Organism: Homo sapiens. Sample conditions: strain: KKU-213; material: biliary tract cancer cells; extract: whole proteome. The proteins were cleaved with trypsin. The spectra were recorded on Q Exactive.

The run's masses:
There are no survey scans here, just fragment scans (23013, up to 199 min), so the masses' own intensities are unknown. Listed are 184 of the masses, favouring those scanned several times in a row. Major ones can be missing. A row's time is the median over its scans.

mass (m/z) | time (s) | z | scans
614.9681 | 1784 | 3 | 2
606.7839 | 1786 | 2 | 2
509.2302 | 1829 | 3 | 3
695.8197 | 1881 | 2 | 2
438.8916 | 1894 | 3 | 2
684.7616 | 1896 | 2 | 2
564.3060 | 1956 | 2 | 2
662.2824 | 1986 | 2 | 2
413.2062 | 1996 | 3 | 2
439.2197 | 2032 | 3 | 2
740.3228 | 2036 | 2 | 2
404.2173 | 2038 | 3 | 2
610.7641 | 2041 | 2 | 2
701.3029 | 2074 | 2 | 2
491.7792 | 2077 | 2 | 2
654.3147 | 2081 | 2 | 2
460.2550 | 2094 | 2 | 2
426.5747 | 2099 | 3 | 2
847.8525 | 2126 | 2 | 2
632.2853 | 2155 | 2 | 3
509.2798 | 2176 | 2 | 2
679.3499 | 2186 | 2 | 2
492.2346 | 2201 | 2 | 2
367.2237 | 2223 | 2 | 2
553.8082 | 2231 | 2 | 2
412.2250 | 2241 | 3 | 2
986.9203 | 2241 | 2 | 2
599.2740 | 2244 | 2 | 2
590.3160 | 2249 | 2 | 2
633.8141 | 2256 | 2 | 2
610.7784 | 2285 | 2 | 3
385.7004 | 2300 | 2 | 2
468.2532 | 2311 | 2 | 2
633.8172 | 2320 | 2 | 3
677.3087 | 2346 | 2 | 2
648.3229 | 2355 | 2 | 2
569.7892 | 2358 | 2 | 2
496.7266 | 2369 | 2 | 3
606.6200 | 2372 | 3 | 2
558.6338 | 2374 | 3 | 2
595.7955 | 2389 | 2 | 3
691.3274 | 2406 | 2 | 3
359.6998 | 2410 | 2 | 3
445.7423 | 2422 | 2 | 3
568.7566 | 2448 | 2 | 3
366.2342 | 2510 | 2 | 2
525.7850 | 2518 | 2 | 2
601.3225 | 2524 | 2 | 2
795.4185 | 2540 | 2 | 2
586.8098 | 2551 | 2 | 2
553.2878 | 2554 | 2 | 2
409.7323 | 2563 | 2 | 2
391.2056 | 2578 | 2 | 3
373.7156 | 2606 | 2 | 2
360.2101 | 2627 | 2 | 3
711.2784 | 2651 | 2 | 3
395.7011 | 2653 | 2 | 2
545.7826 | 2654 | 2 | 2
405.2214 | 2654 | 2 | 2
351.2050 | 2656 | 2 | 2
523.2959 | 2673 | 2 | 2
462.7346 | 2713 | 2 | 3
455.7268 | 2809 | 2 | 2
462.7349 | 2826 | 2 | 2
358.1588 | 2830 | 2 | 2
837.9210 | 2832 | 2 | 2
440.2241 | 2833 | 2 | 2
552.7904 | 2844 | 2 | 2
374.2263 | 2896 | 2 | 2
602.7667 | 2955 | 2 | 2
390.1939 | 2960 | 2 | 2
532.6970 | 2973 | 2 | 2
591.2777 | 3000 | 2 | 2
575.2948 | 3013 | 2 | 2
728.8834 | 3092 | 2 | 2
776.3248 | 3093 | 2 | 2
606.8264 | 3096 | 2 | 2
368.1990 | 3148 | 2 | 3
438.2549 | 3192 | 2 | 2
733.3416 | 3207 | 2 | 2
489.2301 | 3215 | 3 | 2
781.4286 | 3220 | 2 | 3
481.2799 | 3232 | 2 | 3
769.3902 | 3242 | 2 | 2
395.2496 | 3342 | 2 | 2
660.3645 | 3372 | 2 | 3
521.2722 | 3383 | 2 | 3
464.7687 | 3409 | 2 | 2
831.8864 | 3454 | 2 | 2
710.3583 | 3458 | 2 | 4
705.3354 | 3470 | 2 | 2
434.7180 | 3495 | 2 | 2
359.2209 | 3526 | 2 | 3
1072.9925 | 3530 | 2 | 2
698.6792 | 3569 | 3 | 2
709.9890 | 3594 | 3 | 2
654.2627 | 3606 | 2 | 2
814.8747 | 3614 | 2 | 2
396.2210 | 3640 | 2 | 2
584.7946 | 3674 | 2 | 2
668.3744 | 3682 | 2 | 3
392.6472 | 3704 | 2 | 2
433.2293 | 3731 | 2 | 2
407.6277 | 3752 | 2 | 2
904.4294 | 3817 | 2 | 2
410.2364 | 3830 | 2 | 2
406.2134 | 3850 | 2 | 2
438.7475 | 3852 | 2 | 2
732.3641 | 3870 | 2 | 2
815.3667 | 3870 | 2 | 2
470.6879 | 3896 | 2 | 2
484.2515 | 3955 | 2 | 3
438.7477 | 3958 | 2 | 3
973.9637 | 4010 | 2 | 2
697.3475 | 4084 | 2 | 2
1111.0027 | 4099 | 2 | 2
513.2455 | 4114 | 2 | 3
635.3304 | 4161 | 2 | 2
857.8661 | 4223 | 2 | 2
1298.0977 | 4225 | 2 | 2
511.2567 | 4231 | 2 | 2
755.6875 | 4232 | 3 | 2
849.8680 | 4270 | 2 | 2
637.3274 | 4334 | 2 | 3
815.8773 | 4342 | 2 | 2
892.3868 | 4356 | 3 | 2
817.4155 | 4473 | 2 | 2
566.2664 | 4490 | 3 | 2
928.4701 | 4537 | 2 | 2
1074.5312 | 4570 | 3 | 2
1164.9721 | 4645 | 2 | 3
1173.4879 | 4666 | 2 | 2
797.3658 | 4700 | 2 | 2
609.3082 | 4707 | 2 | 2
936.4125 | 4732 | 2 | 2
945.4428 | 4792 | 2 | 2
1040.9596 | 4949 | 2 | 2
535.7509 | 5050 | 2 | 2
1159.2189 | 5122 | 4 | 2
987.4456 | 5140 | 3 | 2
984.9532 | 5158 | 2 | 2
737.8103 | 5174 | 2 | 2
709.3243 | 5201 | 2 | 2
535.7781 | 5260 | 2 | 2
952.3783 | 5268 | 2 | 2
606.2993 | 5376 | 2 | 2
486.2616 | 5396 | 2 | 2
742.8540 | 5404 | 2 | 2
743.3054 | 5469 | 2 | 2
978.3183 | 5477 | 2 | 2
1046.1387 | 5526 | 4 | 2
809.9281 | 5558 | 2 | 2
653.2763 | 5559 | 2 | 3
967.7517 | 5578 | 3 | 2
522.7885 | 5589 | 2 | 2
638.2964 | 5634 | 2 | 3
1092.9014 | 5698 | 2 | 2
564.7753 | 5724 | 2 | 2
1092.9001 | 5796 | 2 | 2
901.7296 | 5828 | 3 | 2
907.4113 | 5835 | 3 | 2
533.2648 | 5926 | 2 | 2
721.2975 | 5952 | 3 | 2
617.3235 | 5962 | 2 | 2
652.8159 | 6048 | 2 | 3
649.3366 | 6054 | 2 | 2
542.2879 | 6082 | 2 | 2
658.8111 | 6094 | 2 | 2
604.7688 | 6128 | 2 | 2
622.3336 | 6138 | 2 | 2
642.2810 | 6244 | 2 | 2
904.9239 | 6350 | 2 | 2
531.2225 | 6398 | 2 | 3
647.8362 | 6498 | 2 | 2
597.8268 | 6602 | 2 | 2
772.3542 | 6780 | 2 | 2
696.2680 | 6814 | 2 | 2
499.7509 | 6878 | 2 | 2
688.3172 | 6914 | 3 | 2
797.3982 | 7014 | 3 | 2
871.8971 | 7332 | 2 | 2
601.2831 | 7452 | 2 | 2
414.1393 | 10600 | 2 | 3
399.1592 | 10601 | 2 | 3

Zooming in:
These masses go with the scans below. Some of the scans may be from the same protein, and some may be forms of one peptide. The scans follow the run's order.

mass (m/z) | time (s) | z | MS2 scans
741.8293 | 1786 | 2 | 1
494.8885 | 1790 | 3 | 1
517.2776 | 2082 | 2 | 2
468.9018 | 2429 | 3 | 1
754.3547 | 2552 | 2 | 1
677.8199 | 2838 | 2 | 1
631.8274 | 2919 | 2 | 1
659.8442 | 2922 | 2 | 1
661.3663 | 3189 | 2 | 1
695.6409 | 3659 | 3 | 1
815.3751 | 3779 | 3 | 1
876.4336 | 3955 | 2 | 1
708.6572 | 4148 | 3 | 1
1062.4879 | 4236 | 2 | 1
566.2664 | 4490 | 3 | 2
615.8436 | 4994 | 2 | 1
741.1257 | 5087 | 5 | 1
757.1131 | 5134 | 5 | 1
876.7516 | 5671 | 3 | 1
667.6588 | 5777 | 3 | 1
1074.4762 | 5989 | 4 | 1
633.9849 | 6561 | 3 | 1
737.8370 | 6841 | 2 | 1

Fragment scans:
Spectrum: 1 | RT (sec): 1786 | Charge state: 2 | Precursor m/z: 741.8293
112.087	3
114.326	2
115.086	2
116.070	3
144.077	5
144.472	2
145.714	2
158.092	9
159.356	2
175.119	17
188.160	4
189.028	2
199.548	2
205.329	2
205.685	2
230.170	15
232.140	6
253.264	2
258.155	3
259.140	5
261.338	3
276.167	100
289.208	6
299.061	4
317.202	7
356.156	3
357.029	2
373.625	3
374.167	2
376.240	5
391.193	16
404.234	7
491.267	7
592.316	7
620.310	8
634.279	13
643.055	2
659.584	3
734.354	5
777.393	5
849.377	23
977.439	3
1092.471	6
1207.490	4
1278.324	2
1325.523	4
Rank 1: [+229.1629]-SSSEGGDAGN[+0.9840]DTR
Reliability: 0.99
From: Hepatoma-derived growth factor-related protein 3 (HDGFL3, Q9Y3E1)
Ions assigned: 276.167 -> y2, 849.377 -> b7, 175.119 -> y1, 391.193 -> y3, 230.170 -> intact tag, 634.279 -> y6, 158.092 -> y1-17, 620.310 -> b4, 404.234 -> b2, 491.267 -> b3, 317.202 -> b1, 592.316 -> a4, 289.208 -> a1, 1092.471 -> b10, 259.140 -> y2-17, 376.240 -> a2, 734.354 -> b6, 1207.490 -> b11, 258.155 -> y2-18, 977.439 -> b9, 112.087 -> imm. R-17, 374.167 -> y3-17

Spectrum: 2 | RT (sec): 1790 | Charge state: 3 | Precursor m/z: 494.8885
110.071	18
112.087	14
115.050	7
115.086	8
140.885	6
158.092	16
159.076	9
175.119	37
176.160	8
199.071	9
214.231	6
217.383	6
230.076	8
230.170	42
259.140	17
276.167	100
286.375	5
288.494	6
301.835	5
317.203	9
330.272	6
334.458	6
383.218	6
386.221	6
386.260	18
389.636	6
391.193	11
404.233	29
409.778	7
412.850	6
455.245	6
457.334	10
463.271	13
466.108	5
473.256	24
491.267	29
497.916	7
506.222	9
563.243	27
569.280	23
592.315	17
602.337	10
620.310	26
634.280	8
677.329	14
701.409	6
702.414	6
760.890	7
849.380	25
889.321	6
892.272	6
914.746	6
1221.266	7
The same neutral mass as scan 1, at another charge and at about the same time. The peaks in common include that scan's b2, b3, b4, b7, y1, y2, y3 and y6.
Rank 1: [+229.1629]-SSSEGGDAGN[+0.9840]DTR
Reliability: 0.99
From: Hepatoma-derived growth factor-related protein 3 (HDGFL3, Q9Y3E1)
Ions assigned: 276.167 -> y2, 230.170 -> intact tag, 175.119 -> y1, 491.267 -> b3, 404.233 -> b2, 563.243 -> y5, 620.310 -> b4, 849.380 -> b7, 473.256 -> b3-18, 259.140 -> y2-17, 592.315 -> a4, 158.092 -> y1-17, 112.087 -> imm. R-17, 677.329 -> b5, 463.271 -> a3, 391.193 -> y3, 317.203 -> b1, 506.222 -> y4, 230.076 -> internal GGD, 634.280 -> y6, 115.050 -> internal GG, 386.221 -> b2-18

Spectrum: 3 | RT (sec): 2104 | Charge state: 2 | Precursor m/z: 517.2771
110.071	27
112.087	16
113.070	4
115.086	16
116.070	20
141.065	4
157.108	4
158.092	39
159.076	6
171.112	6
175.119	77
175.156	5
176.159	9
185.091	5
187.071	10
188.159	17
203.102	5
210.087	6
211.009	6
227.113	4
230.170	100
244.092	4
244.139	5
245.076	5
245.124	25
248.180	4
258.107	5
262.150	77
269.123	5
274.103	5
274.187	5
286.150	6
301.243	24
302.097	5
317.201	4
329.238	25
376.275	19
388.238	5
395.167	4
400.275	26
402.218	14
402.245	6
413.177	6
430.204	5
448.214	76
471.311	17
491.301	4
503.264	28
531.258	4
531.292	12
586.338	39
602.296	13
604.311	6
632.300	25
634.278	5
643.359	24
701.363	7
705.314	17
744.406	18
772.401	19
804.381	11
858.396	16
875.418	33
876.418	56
Rank 1: [+229.1629]-VAADGESR
Reliability: 0.99
From: Protein bicaudal D homolog 2 (BICD2, Q8TD16)
Ions assigned: 230.170 -> intact tag, 175.119 -> y1, 262.150 -> y2, 448.214 -> y4, 158.092 -> y1-17, 586.338 -> b4, 400.275 -> b2, 329.238 -> b1, 245.124 -> y2-17, 643.359 -> b5, 301.243 -> a1, 772.401 -> b6, 744.406 -> a6, 705.314 -> y7, 471.311 -> b3, 112.087 -> imm. R-17, 187.071 -> internal AD, 159.076 -> internal AD-28, 258.107 -> internal AAD, 634.278 -> y6, 274.103 -> internal GES, 302.097 -> internal DGE, 430.204 -> y4-18, 244.139 -> y2-18, 157.108 -> y1-18, 244.092 -> internal ADG

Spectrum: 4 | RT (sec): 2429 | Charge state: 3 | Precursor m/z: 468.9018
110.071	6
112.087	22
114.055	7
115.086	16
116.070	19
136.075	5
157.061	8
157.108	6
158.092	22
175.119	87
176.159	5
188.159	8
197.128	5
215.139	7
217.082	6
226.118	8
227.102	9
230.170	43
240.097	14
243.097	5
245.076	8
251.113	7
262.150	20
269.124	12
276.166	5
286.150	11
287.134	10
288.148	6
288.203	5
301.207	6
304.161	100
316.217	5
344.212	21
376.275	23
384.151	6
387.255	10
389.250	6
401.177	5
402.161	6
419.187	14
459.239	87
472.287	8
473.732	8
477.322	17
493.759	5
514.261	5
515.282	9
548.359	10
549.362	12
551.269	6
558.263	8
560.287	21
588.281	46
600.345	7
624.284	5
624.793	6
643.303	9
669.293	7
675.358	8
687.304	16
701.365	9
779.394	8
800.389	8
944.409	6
Rank 1: [+229.1629]-NDELERDER
Reliability: 0.99
From: Zinc finger CCCH domain-containing protein 13 (ZC3H13, Q5T200)
Ions assigned: 304.161 -> y2, 175.119 -> y1, 459.239 -> b2, 588.281 -> b3, 230.170 -> intact tag, 112.087 -> imm. R-17, 158.092 -> y1-17, 560.287 -> a3, 344.212 -> b1, 687.304 -> y5-17, 419.187 -> y3, 286.150 -> y2-18, 287.134 -> y2-17, 701.365 -> b4, 800.389 -> y6-17, 558.263 -> y4-17, 245.076 -> internal DE, 473.732 -> y7^2+, 551.269 -> b7^2+, 402.161 -> y3-17, 288.148 -> y4^2+, 217.082 -> internal DE-28, 157.108 -> y1-18, 514.261 -> internal LERD, 493.759 -> b6^2+, 401.177 -> y3-18, 316.217 -> a1

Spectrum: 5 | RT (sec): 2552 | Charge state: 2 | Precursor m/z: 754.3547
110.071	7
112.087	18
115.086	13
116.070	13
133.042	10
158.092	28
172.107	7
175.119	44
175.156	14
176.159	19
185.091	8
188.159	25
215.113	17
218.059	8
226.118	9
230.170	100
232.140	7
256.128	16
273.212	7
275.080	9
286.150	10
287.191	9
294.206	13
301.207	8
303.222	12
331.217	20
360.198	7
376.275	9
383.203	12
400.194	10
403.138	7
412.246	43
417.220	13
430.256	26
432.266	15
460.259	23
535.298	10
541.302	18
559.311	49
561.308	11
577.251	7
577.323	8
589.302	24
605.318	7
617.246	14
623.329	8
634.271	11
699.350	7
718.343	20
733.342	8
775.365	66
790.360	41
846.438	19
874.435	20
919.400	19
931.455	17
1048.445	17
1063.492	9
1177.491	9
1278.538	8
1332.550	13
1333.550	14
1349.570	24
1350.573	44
Rank 1: [+229.1629]-TEEEGVGC[+57.0215]GGAGR
Reliability: 0.99
From: Chromatin assembly factor 1 subunit A (CHAF1A, Q13111)
Ions assigned: 230.170 -> intact tag, 775.365 -> b5, 175.119 -> y1, 790.360 -> y9, 158.092 -> y1-17, 589.302 -> b3, 460.259 -> b2, 718.343 -> b4, 874.435 -> b6, 331.217 -> b1, 846.438 -> a6, 919.400 -> y10, 112.087 -> imm. R-17, 215.113 -> y2-17, 1048.445 -> y11, 931.455 -> b7, 432.266 -> a2, 617.246 -> y7-17, 417.220 -> y5, 303.222 -> a1, 561.308 -> a3, 634.271 -> y7, 133.042 -> imm. C(cam), 400.194 -> y5-17, 286.150 -> y3-17, 1177.491 -> y12, 275.080 -> internal GC[+57.0215]G, 218.059 -> internal GC[+57.0215], 733.342 -> y8, 232.140 -> y2, 577.251 -> y6, 360.198 -> y4

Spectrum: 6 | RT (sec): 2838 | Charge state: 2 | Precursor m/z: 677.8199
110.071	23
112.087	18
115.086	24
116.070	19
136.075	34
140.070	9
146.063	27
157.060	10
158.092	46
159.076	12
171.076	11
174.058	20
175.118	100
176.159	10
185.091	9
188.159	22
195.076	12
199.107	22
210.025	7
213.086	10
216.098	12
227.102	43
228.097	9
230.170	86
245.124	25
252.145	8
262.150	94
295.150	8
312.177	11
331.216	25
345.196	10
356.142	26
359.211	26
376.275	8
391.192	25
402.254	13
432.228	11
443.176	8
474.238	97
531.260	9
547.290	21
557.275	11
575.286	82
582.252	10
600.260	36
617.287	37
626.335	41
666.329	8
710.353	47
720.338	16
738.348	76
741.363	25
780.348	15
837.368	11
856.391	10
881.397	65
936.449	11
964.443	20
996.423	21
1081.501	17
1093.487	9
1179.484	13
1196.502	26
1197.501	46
Rank 1: [+229.1629]-EDTYPEESR
Reliability: 0.99
From: Zinc finger CCCH domain-containing protein 13 (ZC3H13, Q5T200)
Ions assigned: 175.118 -> y1, 474.238 -> b2, 262.150 -> y2, 230.170 -> intact tag, 575.286 -> b3, 738.348 -> b4, 881.397 -> y7, 710.353 -> a4, 158.092 -> y1-17, 227.102 -> internal PE, 617.287 -> y5, 600.260 -> y5-17, 136.075 -> imm. Y, 356.142 -> internal PEE, 359.211 -> b1, 245.124 -> y2-17, 391.192 -> y3, 331.216 -> a1, 199.107 -> internal PE-28, 547.290 -> a3, 996.423 -> y8, 964.443 -> b6, 112.087 -> imm. R-17, 720.338 -> b4-18, 780.348 -> y6, 557.275 -> b3-18, 936.449 -> a6, 1093.487 -> b7, 443.176 -> internal PEES

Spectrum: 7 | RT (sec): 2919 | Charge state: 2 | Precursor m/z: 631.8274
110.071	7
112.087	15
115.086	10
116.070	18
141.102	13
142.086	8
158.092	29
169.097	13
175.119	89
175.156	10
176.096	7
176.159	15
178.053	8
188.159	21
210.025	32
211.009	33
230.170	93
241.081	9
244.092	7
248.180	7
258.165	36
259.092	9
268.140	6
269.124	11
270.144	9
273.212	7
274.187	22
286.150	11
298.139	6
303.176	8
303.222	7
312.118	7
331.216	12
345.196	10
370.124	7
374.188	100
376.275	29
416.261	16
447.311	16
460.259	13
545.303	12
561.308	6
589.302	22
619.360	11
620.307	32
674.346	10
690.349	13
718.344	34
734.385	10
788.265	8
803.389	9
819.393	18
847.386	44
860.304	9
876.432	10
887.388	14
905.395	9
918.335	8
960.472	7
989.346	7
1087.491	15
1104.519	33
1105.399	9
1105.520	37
Rank 1: [+229.1629]-TEEEELQR
Reliability: 0.99
From: Outer kinetochore KNL1 complex subunit KNL1 (KNL1, Q8NG31)
Ions assigned: 230.170 -> intact tag, 175.119 -> y1, 847.386 -> b5, 718.344 -> b4, 158.092 -> y1-17, 589.302 -> b3, 819.393 -> a5, 416.261 -> y3, 112.087 -> imm. R-17, 690.349 -> a4, 460.259 -> b2, 545.303 -> y4, 331.216 -> b1, 286.150 -> y2-17, 674.346 -> y5, 803.389 -> y6, 303.176 -> y2, 303.222 -> a1, 960.472 -> b6, 561.308 -> a3

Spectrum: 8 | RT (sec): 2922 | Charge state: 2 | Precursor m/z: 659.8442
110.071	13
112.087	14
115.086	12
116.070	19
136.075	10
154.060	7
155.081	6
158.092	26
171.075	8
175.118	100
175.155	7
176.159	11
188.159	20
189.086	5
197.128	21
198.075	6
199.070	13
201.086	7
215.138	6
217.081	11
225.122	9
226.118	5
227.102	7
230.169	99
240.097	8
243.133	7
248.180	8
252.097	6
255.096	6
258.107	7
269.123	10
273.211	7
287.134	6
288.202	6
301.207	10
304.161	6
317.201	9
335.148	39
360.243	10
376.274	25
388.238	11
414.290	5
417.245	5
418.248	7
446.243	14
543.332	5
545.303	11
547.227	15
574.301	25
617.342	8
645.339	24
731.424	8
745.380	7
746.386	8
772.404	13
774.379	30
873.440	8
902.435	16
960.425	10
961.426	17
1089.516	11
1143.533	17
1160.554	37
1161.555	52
Rank 1: [+229.1629]-SEQAEQLER
Reliability: 0.99
From: Protein FAM98B (FAM98B, Q52LJ0)
Ions assigned: 175.118 -> y1, 230.169 -> intact tag, 774.379 -> b5, 158.092 -> y1-17, 574.301 -> b3, 645.339 -> b4, 902.435 -> b6, 446.243 -> b2, 112.087 -> imm. R-17, 545.303 -> y4, 317.201 -> b1, 617.342 -> a4, 746.386 -> a5, 873.440 -> y7, 745.380 -> y6, 418.248 -> a2, 287.134 -> y2-17, 304.161 -> y2, 417.245 -> y3

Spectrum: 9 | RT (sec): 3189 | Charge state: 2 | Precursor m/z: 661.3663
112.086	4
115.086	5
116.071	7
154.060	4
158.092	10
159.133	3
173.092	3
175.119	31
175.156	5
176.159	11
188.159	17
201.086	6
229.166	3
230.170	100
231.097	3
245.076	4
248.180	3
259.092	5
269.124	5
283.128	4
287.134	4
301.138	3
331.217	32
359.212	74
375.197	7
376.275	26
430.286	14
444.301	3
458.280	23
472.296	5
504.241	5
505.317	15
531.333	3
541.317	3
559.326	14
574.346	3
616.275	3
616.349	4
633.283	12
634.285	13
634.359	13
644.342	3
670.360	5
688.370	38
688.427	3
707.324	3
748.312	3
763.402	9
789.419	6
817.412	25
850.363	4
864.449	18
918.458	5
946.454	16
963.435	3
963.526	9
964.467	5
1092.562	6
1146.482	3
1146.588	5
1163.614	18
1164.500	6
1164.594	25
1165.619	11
Rank 1: [+229.1629]-EVTEEEK[+229.1629]
Reliability: 0.99
From: Histone deacetylase 1 (HDAC1, Q13547)
Ions assigned: 230.170 -> intact tag, 359.212 -> b1, 688.370 -> b4, 331.217 -> a1, 376.275 -> y1, 817.412 -> b5, 458.280 -> b2, 864.449 -> y5, 946.454 -> b6, 505.317 -> y2, 430.286 -> a2, 559.326 -> b3, 634.359 -> y3, 963.526 -> y6, 763.402 -> y4, 789.419 -> a5, 918.458 -> a6, 670.360 -> b4-18, 259.092 -> internal EE, 616.349 -> y3-18, 231.097 -> internal TE, 531.333 -> a3, 541.317 -> b3-18
Apparently also in the isolation window: [+229.1629]-ELTDEEAER (2+), giving 175.119 -> y1, 375.197 -> y3, 472.296 -> b2, 504.241 -> y4, 633.283 -> y5, 748.312 -> y6

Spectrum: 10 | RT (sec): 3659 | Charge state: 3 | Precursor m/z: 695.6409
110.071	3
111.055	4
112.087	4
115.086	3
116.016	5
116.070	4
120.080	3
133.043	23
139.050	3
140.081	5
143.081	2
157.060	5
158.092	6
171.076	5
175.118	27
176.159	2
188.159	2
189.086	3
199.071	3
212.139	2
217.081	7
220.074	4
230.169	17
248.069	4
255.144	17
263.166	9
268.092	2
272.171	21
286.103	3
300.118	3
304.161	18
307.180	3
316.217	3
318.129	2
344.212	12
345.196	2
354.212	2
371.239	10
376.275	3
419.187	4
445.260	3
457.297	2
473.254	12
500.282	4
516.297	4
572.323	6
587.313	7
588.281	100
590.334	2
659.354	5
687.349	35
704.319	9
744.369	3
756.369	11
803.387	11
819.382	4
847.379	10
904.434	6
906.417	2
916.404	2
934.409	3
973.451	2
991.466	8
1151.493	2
Rank 1: [+229.1629]-NEDVC[+57.0215]SC[+57.0215]STDTSEVPR
Reliability: 0.99
From: Nuclear pore complex protein Nup153 (NUP153, P49790)
Ions assigned: 588.281 -> b3, 687.349 -> b4, 175.118 -> y1, 133.043 -> imm. C(cam), 272.171 -> y2, 230.169 -> intact tag, 255.144 -> y2-17, 473.254 -> b2, 344.212 -> b1, 803.387 -> y7, 847.379 -> b5, 371.239 -> y3, 991.466 -> y9, 587.313 -> y5, 217.081 -> internal TD, 904.434 -> y8, 158.092 -> y1-17, 171.076 -> internal ST-18, 659.354 -> a4, 248.069 -> internal C[+57.0215]S, 819.382 -> a5, 112.087 -> imm. R-17, 500.282 -> y4, 220.074 -> internal C[+57.0215]S-28, 189.086 -> internal ST, 445.260 -> a2, 934.409 -> b6, 300.118 -> internal TDT-18, 199.071 -> internal TD-18, 316.217 -> a1, 916.404 -> b6-18, 354.212 -> y3-17, 318.129 -> internal TDT, 973.451 -> y9-18, 1151.493 -> y10, 906.417 -> a6
Apparently also in the isolation window: [+229.1629]-NLDDGIDDER (2+), giving 304.161 -> y2, 419.187 -> y3, 457.297 -> b2, 572.323 -> b3, 704.319 -> y6, 744.369 -> b5

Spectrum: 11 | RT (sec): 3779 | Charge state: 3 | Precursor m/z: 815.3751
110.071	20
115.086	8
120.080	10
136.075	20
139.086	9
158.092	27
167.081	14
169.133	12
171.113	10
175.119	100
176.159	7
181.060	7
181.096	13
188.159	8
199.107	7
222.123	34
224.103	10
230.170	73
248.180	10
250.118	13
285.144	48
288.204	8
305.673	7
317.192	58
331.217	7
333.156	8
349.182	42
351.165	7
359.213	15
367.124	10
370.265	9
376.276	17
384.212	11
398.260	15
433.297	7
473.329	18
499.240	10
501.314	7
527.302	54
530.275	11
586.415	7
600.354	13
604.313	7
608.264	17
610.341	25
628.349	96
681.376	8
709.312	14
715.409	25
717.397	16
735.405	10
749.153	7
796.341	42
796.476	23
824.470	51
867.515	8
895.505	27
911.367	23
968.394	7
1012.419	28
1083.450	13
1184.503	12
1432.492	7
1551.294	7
Rank 1: [+229.1629]-PAETPVATS[+79.9663]PTATDSTSGDSSR
Reliability: 0.70
Other candidates: [+229.1629]-PAETPVAT[+79.9663]SPTATDSTSGDSSR, probability 0.30
From: UV excision repair protein RAD23 homolog B (RAD23B, P54727)
Ions assigned (best match): 175.119 -> y1, 628.349 -> b4, 230.170 -> intact tag, 527.302 -> b3, 824.470 -> b6, 796.341 -> y8, 349.182 -> y3, 1012.419 -> y10, 895.505 -> b7, 158.092 -> y1-17, 610.341 -> b4-18, 796.476 -> a6, 911.367 -> y9, 608.264 -> y6, 398.260 -> b2, 709.312 -> y7, 1083.450 -> y11, 181.096 -> internal TP-18, 600.354 -> a4, 1184.503 -> y12, 171.113 -> internal VA, 370.265 -> a2, 867.515 -> a7, 199.107 -> internal TP

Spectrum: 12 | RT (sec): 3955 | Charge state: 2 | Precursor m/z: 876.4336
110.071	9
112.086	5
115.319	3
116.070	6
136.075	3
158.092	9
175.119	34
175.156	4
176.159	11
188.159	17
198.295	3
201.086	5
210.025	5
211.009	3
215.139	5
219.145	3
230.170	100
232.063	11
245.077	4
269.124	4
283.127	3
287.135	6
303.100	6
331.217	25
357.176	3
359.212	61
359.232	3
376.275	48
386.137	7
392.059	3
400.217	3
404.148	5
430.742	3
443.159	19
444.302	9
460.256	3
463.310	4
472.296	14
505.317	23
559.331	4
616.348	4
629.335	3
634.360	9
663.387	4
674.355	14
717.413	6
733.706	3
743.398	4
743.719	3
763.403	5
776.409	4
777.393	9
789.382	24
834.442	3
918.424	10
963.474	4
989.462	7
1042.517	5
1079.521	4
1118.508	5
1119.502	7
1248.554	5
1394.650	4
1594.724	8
Rank 1: [+229.1629]-EISDDEAEEEK[+229.1629]
Reliability: 0.99
From: Heat shock protein HSP 90-beta (HSP90AB1, P08238) (or a close relative)
Ions assigned: 230.170 -> intact tag, 359.212 -> b1, 376.275 -> y1, 331.217 -> a1, 789.382 -> b5, 505.317 -> y2, 472.296 -> b2, 674.355 -> b4, 918.424 -> b6, 634.360 -> y3, 444.302 -> a2, 989.462 -> b7, 1119.502 -> b8 13C, 1118.508 -> b8, 763.403 -> y4, 201.086 -> internal EA, 245.077 -> internal DE, 963.474 -> y6, 616.348 -> y3-18, 559.331 -> b3, 834.442 -> y5

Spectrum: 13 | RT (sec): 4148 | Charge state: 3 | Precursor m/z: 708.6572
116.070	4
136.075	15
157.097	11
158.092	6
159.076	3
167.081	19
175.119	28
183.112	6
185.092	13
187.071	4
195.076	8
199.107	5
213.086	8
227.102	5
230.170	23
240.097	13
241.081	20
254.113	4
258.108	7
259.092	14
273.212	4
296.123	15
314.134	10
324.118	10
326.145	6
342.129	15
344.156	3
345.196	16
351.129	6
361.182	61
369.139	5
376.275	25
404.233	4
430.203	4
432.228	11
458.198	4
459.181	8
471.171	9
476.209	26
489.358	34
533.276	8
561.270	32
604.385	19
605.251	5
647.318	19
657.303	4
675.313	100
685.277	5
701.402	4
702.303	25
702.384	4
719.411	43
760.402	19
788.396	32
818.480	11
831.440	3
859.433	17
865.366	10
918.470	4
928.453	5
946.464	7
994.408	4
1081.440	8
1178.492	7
Rank 1: [+229.1629]-DSENLASPSEYPEN[+0.9840]GER
Reliability: 0.99
From: Nuclear pore complex protein Nup98-Nup96 (NUP98, P52948)
Ions assigned: 675.313 -> b4, 361.182 -> y3, 561.270 -> b3, 788.396 -> b5, 175.119 -> y1, 476.209 -> y4, 702.303 -> y6, 230.170 -> intact tag, 647.318 -> a4, 760.402 -> a5, 167.081 -> internal SP-18, 859.433 -> b6, 345.196 -> b1, 342.129 -> internal PEN[+0.9840], 296.123 -> internal PSE-18, 136.075 -> imm. Y, 185.092 -> internal SP, 157.097 -> internal SP-28, 432.228 -> b2, 865.366 -> y7, 314.134 -> internal PSE, 324.118 -> internal PEN[+0.9840]-18, 533.276 -> a3, 459.181 -> y4-17, 1081.440 -> y9, 1178.492 -> y10, 946.464 -> b7, 158.092 -> y1-17, 605.251 -> y5, 227.102 -> internal PE, 928.453 -> b7-18, 199.107 -> internal PE-28, 685.277 -> y6-17, 458.198 -> y4-18, 404.233 -> a2, 187.071 -> internal GE, 918.470 -> a7, 994.408 -> y8, 657.303 -> b4-18, 159.076 -> internal AS, 344.156 -> y3-17, 831.440 -> a6

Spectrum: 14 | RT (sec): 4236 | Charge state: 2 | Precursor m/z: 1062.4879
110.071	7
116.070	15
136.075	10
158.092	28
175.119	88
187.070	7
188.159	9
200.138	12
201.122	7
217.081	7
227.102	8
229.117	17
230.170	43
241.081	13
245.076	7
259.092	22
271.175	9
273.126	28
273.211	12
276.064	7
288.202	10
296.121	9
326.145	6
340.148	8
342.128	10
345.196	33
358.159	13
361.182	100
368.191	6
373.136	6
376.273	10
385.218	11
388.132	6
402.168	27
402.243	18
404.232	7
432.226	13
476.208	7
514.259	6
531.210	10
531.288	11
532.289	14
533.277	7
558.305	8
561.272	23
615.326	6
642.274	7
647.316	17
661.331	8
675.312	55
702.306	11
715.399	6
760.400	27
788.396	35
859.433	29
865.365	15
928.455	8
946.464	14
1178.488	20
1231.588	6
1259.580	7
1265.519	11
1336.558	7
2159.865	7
Same neutral mass as scan 13, at another charge. Recurring here: scan 13's b6, b7, y1, y3, y4, y6, y7 and y10.
Rank 1: [+229.1629]-DSENLASPSEYPEN[+0.9840]GER
Reliability: 0.90
From: Nuclear pore complex protein Nup98-Nup96 (NUP98, P52948)
Ions assigned: 361.182 -> y3, 175.119 -> y1, 675.312 -> b4, 230.170 -> intact tag, 788.396 -> b5, 345.196 -> b1, 859.433 -> b6, 158.092 -> y1-17, 760.400 -> a5, 561.272 -> b3, 1178.488 -> y10, 647.316 -> a4, 865.365 -> y7, 946.464 -> b7, 432.226 -> b2, 702.306 -> y6, 1265.519 -> y11, 136.075 -> imm. Y, 342.128 -> internal PEN[+0.9840], 227.102 -> internal PE, 928.455 -> b7-18, 245.076 -> internal EN[+0.9840], 533.277 -> a3, 476.208 -> y4, 187.070 -> internal GE, 404.232 -> a2, 217.081 -> internal SE, 1259.580 -> b10, 1336.558 -> y12, 1231.588 -> a10

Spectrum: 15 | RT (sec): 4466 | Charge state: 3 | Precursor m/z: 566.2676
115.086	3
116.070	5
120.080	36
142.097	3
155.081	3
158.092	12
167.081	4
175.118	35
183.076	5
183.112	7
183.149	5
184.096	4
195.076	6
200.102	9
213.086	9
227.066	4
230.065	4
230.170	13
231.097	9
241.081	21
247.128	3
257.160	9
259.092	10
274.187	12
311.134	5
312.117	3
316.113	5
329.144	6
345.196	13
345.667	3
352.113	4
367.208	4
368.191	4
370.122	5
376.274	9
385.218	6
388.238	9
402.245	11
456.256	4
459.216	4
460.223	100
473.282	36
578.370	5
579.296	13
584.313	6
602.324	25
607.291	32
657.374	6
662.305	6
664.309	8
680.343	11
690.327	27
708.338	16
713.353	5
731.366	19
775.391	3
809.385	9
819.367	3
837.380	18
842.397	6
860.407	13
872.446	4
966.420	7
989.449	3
Rank 1: [+229.1629]-N[+0.9840]DFTEEEEAQVR
Reliability: 0.99
From: S-phase kinase-associated protein 1 (SKP1, P63208)
Ions assigned: 460.223 -> b2, 120.080 -> imm. F, 473.282 -> y4, 175.118 -> y1, 607.291 -> b3, 690.327 -> b4-18, 602.324 -> y5, 241.081 -> internal EE-18, 731.366 -> y6, 837.380 -> b5, 708.338 -> b4, 345.196 -> b1, 579.296 -> a3, 230.170 -> intact tag, 860.407 -> y7, 274.187 -> y2, 158.092 -> y1-17, 402.245 -> y3, 680.343 -> a4, 259.092 -> internal EE, 809.385 -> a5, 200.102 -> internal AQ, 231.097 -> internal TE, 257.160 -> y2-17, 213.086 -> internal TE-18, 966.420 -> b6, 842.397 -> y7-18, 584.313 -> y5-18, 385.218 -> y3-17, 329.144 -> internal EAQ, 311.134 -> internal EAQ-18, 713.353 -> y6-18, 456.256 -> y4-17, 989.449 -> y8, 819.367 -> b5-18

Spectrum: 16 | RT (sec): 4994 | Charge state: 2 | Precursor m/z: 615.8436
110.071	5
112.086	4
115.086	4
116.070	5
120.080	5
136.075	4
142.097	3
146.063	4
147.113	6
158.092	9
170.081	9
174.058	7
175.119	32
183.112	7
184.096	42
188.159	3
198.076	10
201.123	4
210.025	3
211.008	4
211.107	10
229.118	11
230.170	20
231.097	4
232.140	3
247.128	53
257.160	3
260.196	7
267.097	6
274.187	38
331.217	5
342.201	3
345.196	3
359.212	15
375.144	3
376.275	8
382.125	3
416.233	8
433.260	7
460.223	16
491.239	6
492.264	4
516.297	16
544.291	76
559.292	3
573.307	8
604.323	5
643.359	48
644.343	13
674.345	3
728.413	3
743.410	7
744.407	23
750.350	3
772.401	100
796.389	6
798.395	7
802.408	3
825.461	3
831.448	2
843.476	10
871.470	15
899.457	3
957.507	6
Rank 1: unknown

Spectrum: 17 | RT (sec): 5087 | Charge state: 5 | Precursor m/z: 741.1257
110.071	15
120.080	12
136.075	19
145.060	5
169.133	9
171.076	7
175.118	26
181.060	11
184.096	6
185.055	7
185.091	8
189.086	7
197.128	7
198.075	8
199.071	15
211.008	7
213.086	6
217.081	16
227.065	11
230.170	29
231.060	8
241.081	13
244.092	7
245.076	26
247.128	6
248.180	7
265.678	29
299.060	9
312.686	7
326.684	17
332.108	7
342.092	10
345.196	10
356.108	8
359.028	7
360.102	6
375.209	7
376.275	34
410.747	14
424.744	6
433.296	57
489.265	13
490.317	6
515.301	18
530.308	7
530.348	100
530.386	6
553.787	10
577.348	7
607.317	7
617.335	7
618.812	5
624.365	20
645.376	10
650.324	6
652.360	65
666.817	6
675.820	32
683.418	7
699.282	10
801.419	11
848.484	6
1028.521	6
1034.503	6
Rank 1: [+229.1629]-DLGHPVEEEDELESGDQEDEDDESEDPGK[+229.1629]
Reliability: 0.90
From: General vesicular transport factor p115 (USO1, O60763)
Ions assigned: 530.348 -> y3, 652.360 -> b4, 433.296 -> y2, 376.275 -> y1, 675.820 -> b10^2+, 230.170 -> intact tag, 265.678 -> y3^2+, 245.076 -> internal ED, 624.365 -> a4, 515.301 -> b3, 326.684 -> b4^2+, 217.081 -> internal ES, 199.071 -> internal ES-18, 110.071 -> imm. H, 489.265 -> b7^2+, 227.065 -> internal ED-18, 699.282 -> internal PVEEED, 345.196 -> b1, 342.092 -> internal DED-18, 645.376 -> y4, 553.787 -> b8^2+, 169.133 -> internal PV-28, 185.091 -> internal DP-28, 231.060 -> internal DD, 375.209 -> b5^2+, 244.092 -> internal DQ, 189.086 -> internal ES-28, 332.108 -> internal DES, 197.128 -> internal PV, 848.484 -> b6, 360.102 -> internal DED, 424.744 -> b6^2+, 213.086 -> internal DP, 666.817 -> b10-18^2+, 145.060 -> internal SG

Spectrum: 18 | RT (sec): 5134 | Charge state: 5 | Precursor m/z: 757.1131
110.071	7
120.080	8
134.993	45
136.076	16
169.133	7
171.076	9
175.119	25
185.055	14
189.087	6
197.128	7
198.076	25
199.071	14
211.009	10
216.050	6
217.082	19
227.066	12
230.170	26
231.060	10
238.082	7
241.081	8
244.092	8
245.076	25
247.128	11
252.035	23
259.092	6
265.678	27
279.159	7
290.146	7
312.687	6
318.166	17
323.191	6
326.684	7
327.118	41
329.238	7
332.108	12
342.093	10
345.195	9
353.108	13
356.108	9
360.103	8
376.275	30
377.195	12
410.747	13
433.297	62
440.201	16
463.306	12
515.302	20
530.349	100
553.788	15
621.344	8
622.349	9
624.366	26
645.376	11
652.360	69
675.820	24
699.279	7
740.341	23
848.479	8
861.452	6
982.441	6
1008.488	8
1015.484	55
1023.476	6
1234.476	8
Relative to scan 17, this peptide measures about 79.94 Da heavier. The peaks in common include that scan's b6, b8^2+, b10^2+, y1, y2, y3, y3^2+ and y4.
Rank 1: [+229.1629]-DLGHPVEEEDELES[+79.9663]GDQEDEDDESEDPGK[+229.1629]
Reliability: 0.85
From: General vesicular transport factor p115 (USO1, O60763)
Ions assigned: 530.349 -> y3, 652.360 -> b4, 433.297 -> y2, 376.275 -> y1, 265.678 -> y3^2+, 624.366 -> a4, 230.170 -> intact tag, 675.820 -> b10^2+, 740.341 -> b11^2+, 515.302 -> b3, 553.788 -> b8^2+, 332.108 -> internal DES, 645.376 -> y4, 342.093 -> internal DED-18, 345.195 -> b1, 848.479 -> b6, 360.103 -> internal DED, 326.684 -> b4^2+, 110.071 -> imm. H, 699.279 -> internal PVEEED, 323.191 -> y4^2+, 861.452 -> y6

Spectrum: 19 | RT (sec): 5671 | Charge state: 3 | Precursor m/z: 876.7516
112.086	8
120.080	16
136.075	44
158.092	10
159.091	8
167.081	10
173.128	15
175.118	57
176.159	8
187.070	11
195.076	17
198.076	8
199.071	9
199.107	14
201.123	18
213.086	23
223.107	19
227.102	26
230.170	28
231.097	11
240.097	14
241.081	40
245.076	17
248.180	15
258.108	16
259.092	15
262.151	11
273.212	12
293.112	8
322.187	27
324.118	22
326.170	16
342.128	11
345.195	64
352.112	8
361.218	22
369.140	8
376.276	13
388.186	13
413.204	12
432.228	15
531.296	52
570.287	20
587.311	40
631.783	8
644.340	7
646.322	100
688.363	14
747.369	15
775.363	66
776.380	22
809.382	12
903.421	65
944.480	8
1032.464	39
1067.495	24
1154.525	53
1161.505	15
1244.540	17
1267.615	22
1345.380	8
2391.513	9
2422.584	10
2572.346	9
Rank 1: [+229.1629]-N[+0.9840]SVDEQEETVISYESTPEVSR
Reliability: 0.99
From: Pleckstrin homology domain-containing family A member 5 (PLEKHA5, Q9HAU0)
Ions assigned: 646.322 -> b4, 775.363 -> b5, 903.421 -> b6, 345.195 -> b1, 175.118 -> y1, 1154.525 -> y10, 531.296 -> b3, 136.075 -> imm. Y, 241.081 -> internal EE-18, 587.311 -> y5, 1032.464 -> b7, 230.170 -> intact tag, 227.102 -> internal PE, 1067.495 -> y9, 213.086 -> internal ET-18, 1267.615 -> y11, 361.218 -> y3, 570.287 -> y5-17, 201.123 -> internal TV, 245.076 -> internal DE, 1244.540 -> b9-18, 258.108 -> internal EQ, 326.170 -> internal PEV, 747.369 -> a5, 432.228 -> b2, 259.092 -> internal EE, 1161.505 -> b8, 173.128 -> internal TV-28, 199.107 -> internal TP, 240.097 -> internal EQ-18, 688.363 -> y6, 413.204 -> internal PEVS, 262.151 -> y2, 231.097 -> internal ET, 158.092 -> y1-17, 112.086 -> imm. R-17, 293.112 -> internal YE

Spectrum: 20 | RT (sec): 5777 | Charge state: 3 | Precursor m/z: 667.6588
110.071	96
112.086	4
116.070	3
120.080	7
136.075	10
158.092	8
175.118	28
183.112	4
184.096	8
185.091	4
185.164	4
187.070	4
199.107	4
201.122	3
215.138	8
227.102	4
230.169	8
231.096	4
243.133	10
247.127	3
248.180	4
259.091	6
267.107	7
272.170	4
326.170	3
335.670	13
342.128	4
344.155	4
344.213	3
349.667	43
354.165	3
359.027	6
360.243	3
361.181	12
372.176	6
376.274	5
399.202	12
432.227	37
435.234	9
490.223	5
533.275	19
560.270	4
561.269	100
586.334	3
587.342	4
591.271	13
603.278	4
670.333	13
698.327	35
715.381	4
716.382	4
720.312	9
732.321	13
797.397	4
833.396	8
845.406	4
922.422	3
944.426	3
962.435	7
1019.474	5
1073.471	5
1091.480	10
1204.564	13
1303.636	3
Rank 1: [+229.1629]-SDEHVLEELETEGER
Reliability: 0.99
From: RNA-binding protein 41 (RBM41, Q96IZ5)
Ions assigned: 561.269 -> b3, 110.071 -> imm. H, 349.667 -> b4^2+, 432.227 -> b2, 698.327 -> b4, 175.118 -> y1, 533.275 -> a3, 1204.564 -> y10, 591.271 -> y5, 670.333 -> a4, 361.181 -> y3, 399.202 -> b5^2+, 243.133 -> internal LE, 1091.480 -> y9, 720.312 -> y6, 833.396 -> y7, 230.169 -> intact tag, 158.092 -> y1-17, 215.138 -> internal LE-28, 962.435 -> y8, 267.107 -> internal EH, 259.091 -> internal EE, 372.176 -> internal LEE, 490.223 -> y4, 1073.471 -> y9-18, 344.155 -> y3-17, 797.397 -> b5, 112.086 -> imm. R-17, 231.096 -> internal ET, 187.070 -> internal EG, 1303.636 -> y11, 354.165 -> internal LEE-18, 944.426 -> y8-18

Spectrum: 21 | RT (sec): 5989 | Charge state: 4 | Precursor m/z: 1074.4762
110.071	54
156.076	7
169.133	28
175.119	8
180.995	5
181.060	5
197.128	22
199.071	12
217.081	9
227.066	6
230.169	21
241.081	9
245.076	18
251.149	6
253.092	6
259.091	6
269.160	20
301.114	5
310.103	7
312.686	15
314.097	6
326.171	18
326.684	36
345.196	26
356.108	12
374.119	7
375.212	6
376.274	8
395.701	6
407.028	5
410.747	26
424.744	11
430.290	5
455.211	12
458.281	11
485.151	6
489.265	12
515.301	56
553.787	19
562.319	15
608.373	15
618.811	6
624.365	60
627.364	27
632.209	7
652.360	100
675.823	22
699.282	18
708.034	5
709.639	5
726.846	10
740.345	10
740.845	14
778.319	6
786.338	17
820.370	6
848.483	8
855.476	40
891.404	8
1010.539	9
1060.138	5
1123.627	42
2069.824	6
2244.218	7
Relative to scan 17, the neutral mass is about 593.28 Da heavier. Shared peaks include scan 17's b4, b4^2+, b5^2+, b6, b6^2+, b7^2+, b8^2+ and b10^2+. Moved by the same mass, divided by the ion's charge: scan 17's y3 to 1123.627 (y8 here), y3^2+ to 562.319 (y8^2+ here).
Rank 1: [+229.1629]-DLGHPVEEEDELESGDQEDEDDESEDPGK[+229.1629]DLDHI
Reliability: 0.90
From: General vesicular transport factor p115 (USO1, O60763)
Ions assigned: 652.360 -> b4, 624.365 -> a4, 515.301 -> b3, 110.071 -> imm. H, 1123.627 -> y8, 855.476 -> internal PGK[+229.1629]DLD, 326.684 -> b4^2+, 169.133 -> internal PV-28, 627.364 -> internal DPGK[+229.1629], 345.196 -> b1, 197.128 -> internal PV, 675.823 -> b10^2+, 230.169 -> intact tag, 269.160 -> y2, 553.787 -> b8^2+, 699.282 -> internal PVEEED, 245.076 -> internal ED, 326.171 -> internal PVE, 562.319 -> y8^2+, 740.845 -> b11^2+ 13C, 455.211 -> internal PVEE, 356.108 -> internal EED-18, 489.265 -> b7^2+, 199.071 -> internal ES-18, 424.744 -> b6^2+, 458.281 -> b2, 740.345 -> b11^2+, 241.081 -> internal EE-18, 217.081 -> internal ES, 848.483 -> b6, 374.119 -> internal EED, 251.149 -> y2-18, 259.091 -> internal EE, 375.212 -> b5^2+, 227.066 -> internal ED-18, 253.092 -> internal DH, 430.290 -> a2, 301.114 -> internal GDQ

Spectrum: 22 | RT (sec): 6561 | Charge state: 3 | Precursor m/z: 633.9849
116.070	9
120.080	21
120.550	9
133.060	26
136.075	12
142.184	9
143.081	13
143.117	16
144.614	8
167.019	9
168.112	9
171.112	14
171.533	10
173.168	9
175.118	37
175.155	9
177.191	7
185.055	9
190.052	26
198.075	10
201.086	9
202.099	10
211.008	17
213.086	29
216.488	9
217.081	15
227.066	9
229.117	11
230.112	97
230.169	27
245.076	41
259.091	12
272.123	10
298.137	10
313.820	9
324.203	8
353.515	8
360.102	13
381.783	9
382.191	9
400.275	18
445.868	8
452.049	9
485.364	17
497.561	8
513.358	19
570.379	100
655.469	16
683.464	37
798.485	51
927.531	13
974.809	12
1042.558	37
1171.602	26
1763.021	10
Rank 1: [+229.1629]-LGLGIDEDEVAAEEPN
Reliability: 0.99
From: Heat shock protein HSP 90-beta (HSP90AB1, P08238)
Ions assigned: 570.379 -> b4, 230.112 -> y2, 798.485 -> b6, 245.076 -> internal DE, 1042.558 -> b8, 683.464 -> b5, 213.086 -> y2-17, 230.169 -> intact tag, 133.060 -> y1, 1171.602 -> b9, 513.358 -> b3, 400.275 -> b2, 485.364 -> a3, 655.469 -> a5, 143.117 -> internal GL-28, 217.081 -> internal DE-28, 171.112 -> internal GL, 927.531 -> b7, 360.102 -> internal DED, 143.081 -> internal AA, 259.091 -> internal EE, 229.117 -> internal ID, 272.123 -> internal AAE, 201.086 -> internal AE, 227.066 -> internal DE-18

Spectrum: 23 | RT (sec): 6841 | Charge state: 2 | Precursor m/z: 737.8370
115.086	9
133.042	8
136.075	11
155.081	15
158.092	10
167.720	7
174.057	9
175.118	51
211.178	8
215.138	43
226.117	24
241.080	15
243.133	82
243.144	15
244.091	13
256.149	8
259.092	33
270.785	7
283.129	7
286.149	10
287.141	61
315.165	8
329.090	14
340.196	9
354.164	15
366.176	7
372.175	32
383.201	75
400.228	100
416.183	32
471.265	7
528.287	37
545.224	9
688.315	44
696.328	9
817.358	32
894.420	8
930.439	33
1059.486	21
Rank 1: [+42.0106]-MLEELEC[+57.0215]GAPGAR
Reliability: 0.99
From: Chromatin assembly factor 1 subunit A (CHAF1A, Q13111)
Ions assigned: 400.228 -> y4, 243.133 -> internal LE, 383.201 -> y4-17, 287.141 -> b2, 175.118 -> y1, 688.315 -> y7, 215.138 -> internal LE-28, 528.287 -> y6, 930.439 -> y9, 259.092 -> internal EE, 817.358 -> y8, 372.175 -> internal LEE, 416.183 -> b3, 226.117 -> internal GAP, 1059.486 -> y10, 155.081 -> internal PG, 241.080 -> internal EE-18, 354.164 -> internal LEE-18, 286.149 -> y3-17, 158.092 -> y1-17, 545.224 -> b4, 174.057 -> b1, 133.042 -> imm. C(cam), 471.265 -> y5

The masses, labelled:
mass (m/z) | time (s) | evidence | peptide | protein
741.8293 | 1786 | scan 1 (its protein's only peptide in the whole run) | [+229.1629]-SSSEGGDAGN[+0.9840]DTR | HDGFL3 (rests on one peptide)
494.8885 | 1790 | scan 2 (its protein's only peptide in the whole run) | [+229.1629]-SSSEGGDAGN[+0.9840]DTR | HDGFL3 (rests on one peptide)
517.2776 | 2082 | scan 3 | [+229.1629]-VAADGESR | BICD2
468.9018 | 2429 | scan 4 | [+229.1629]-NDELERDER | ZC3H13
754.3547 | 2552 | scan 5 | [+229.1629]-TEEEGVGC[+57.0215]GGAGR | CHAF1A
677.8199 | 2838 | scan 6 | [+229.1629]-EDTYPEESR | ZC3H13
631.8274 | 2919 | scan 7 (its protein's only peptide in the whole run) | [+229.1629]-TEEEELQR | KNL1 (rests on one peptide)
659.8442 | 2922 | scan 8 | [+229.1629]-SEQAEQLER | FAM98B
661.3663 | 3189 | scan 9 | [+229.1629]-EVTEEEK[+229.1629] | HDAC1
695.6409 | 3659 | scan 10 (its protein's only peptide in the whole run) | [+229.1629]-NEDVC[+57.0215]SC[+57.0215]STDTSEVPR | NUP153 (rests on one peptide)
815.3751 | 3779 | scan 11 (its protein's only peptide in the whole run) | [+229.1629]-PAETPVATS[+79.9663]PTATDSTSGDSSR (site uncertain) | RAD23B (rests on one peptide)
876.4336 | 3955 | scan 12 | [+229.1629]-EISDDEAEEEK[+229.1629] | HSP90AB1 (or a close relative)
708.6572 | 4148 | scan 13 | [+229.1629]-DSENLASPSEYPEN[+0.9840]GER | NUP98
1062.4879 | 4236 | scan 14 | [+229.1629]-DSENLASPSEYPEN[+0.9840]GER | NUP98
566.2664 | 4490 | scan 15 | [+229.1629]-N[+0.9840]DFTEEEEAQVR | SKP1
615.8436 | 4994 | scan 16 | unlabelled | -
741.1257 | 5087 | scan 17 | [+229.1629]-DLGHPVEEEDELESGDQEDEDDESEDPGK[+229.1629] | USO1
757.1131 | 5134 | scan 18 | [+229.1629]-DLGHPVEEEDELES[+79.9663]GDQEDEDDESEDPGK[+229.1629] | USO1
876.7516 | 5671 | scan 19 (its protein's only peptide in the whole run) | [+229.1629]-N[+0.9840]SVDEQEETVISYESTPEVSR | PLEKHA5 (rests on one peptide)
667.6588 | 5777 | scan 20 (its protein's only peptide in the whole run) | [+229.1629]-SDEHVLEELETEGER | RBM41 (rests on one peptide)
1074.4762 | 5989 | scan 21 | [+229.1629]-DLGHPVEEEDELESGDQEDEDDESEDPGK[+229.1629]DLDHI | USO1
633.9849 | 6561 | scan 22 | [+229.1629]-LGLGIDEDEVAAEEPN | HSP90AB1
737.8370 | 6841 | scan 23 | [+42.0106]-MLEELEC[+57.0215]GAPGAR | CHAF1A

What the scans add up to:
- Scans 4 and 6: 2 peptides of Zinc finger CCCH domain-containing protein 13 (ZC3H13, Q5T200). These scans cover residues 519-527 and 651-659 of its 1668 residues.
- Scans 5 and 23: 2 peptides of Chromatin assembly factor 1 subunit A (CHAF1A, Q13111). These scans cover residues 1-13 and 183-195 of its 956 residues.
- Scans 12 and 22: 2 peptides of Heat shock protein HSP 90-beta (HSP90AB1, P08238). These scans cover residues 224-234 and 686-701 of its 724 residues. 1 of the peptides could also come from a close relative.
- Scans 17, 18 and 21: 2 peptides of General vesicular transport factor p115 (USO1, O60763). These scans cover residues 929-962 of its 962 residues.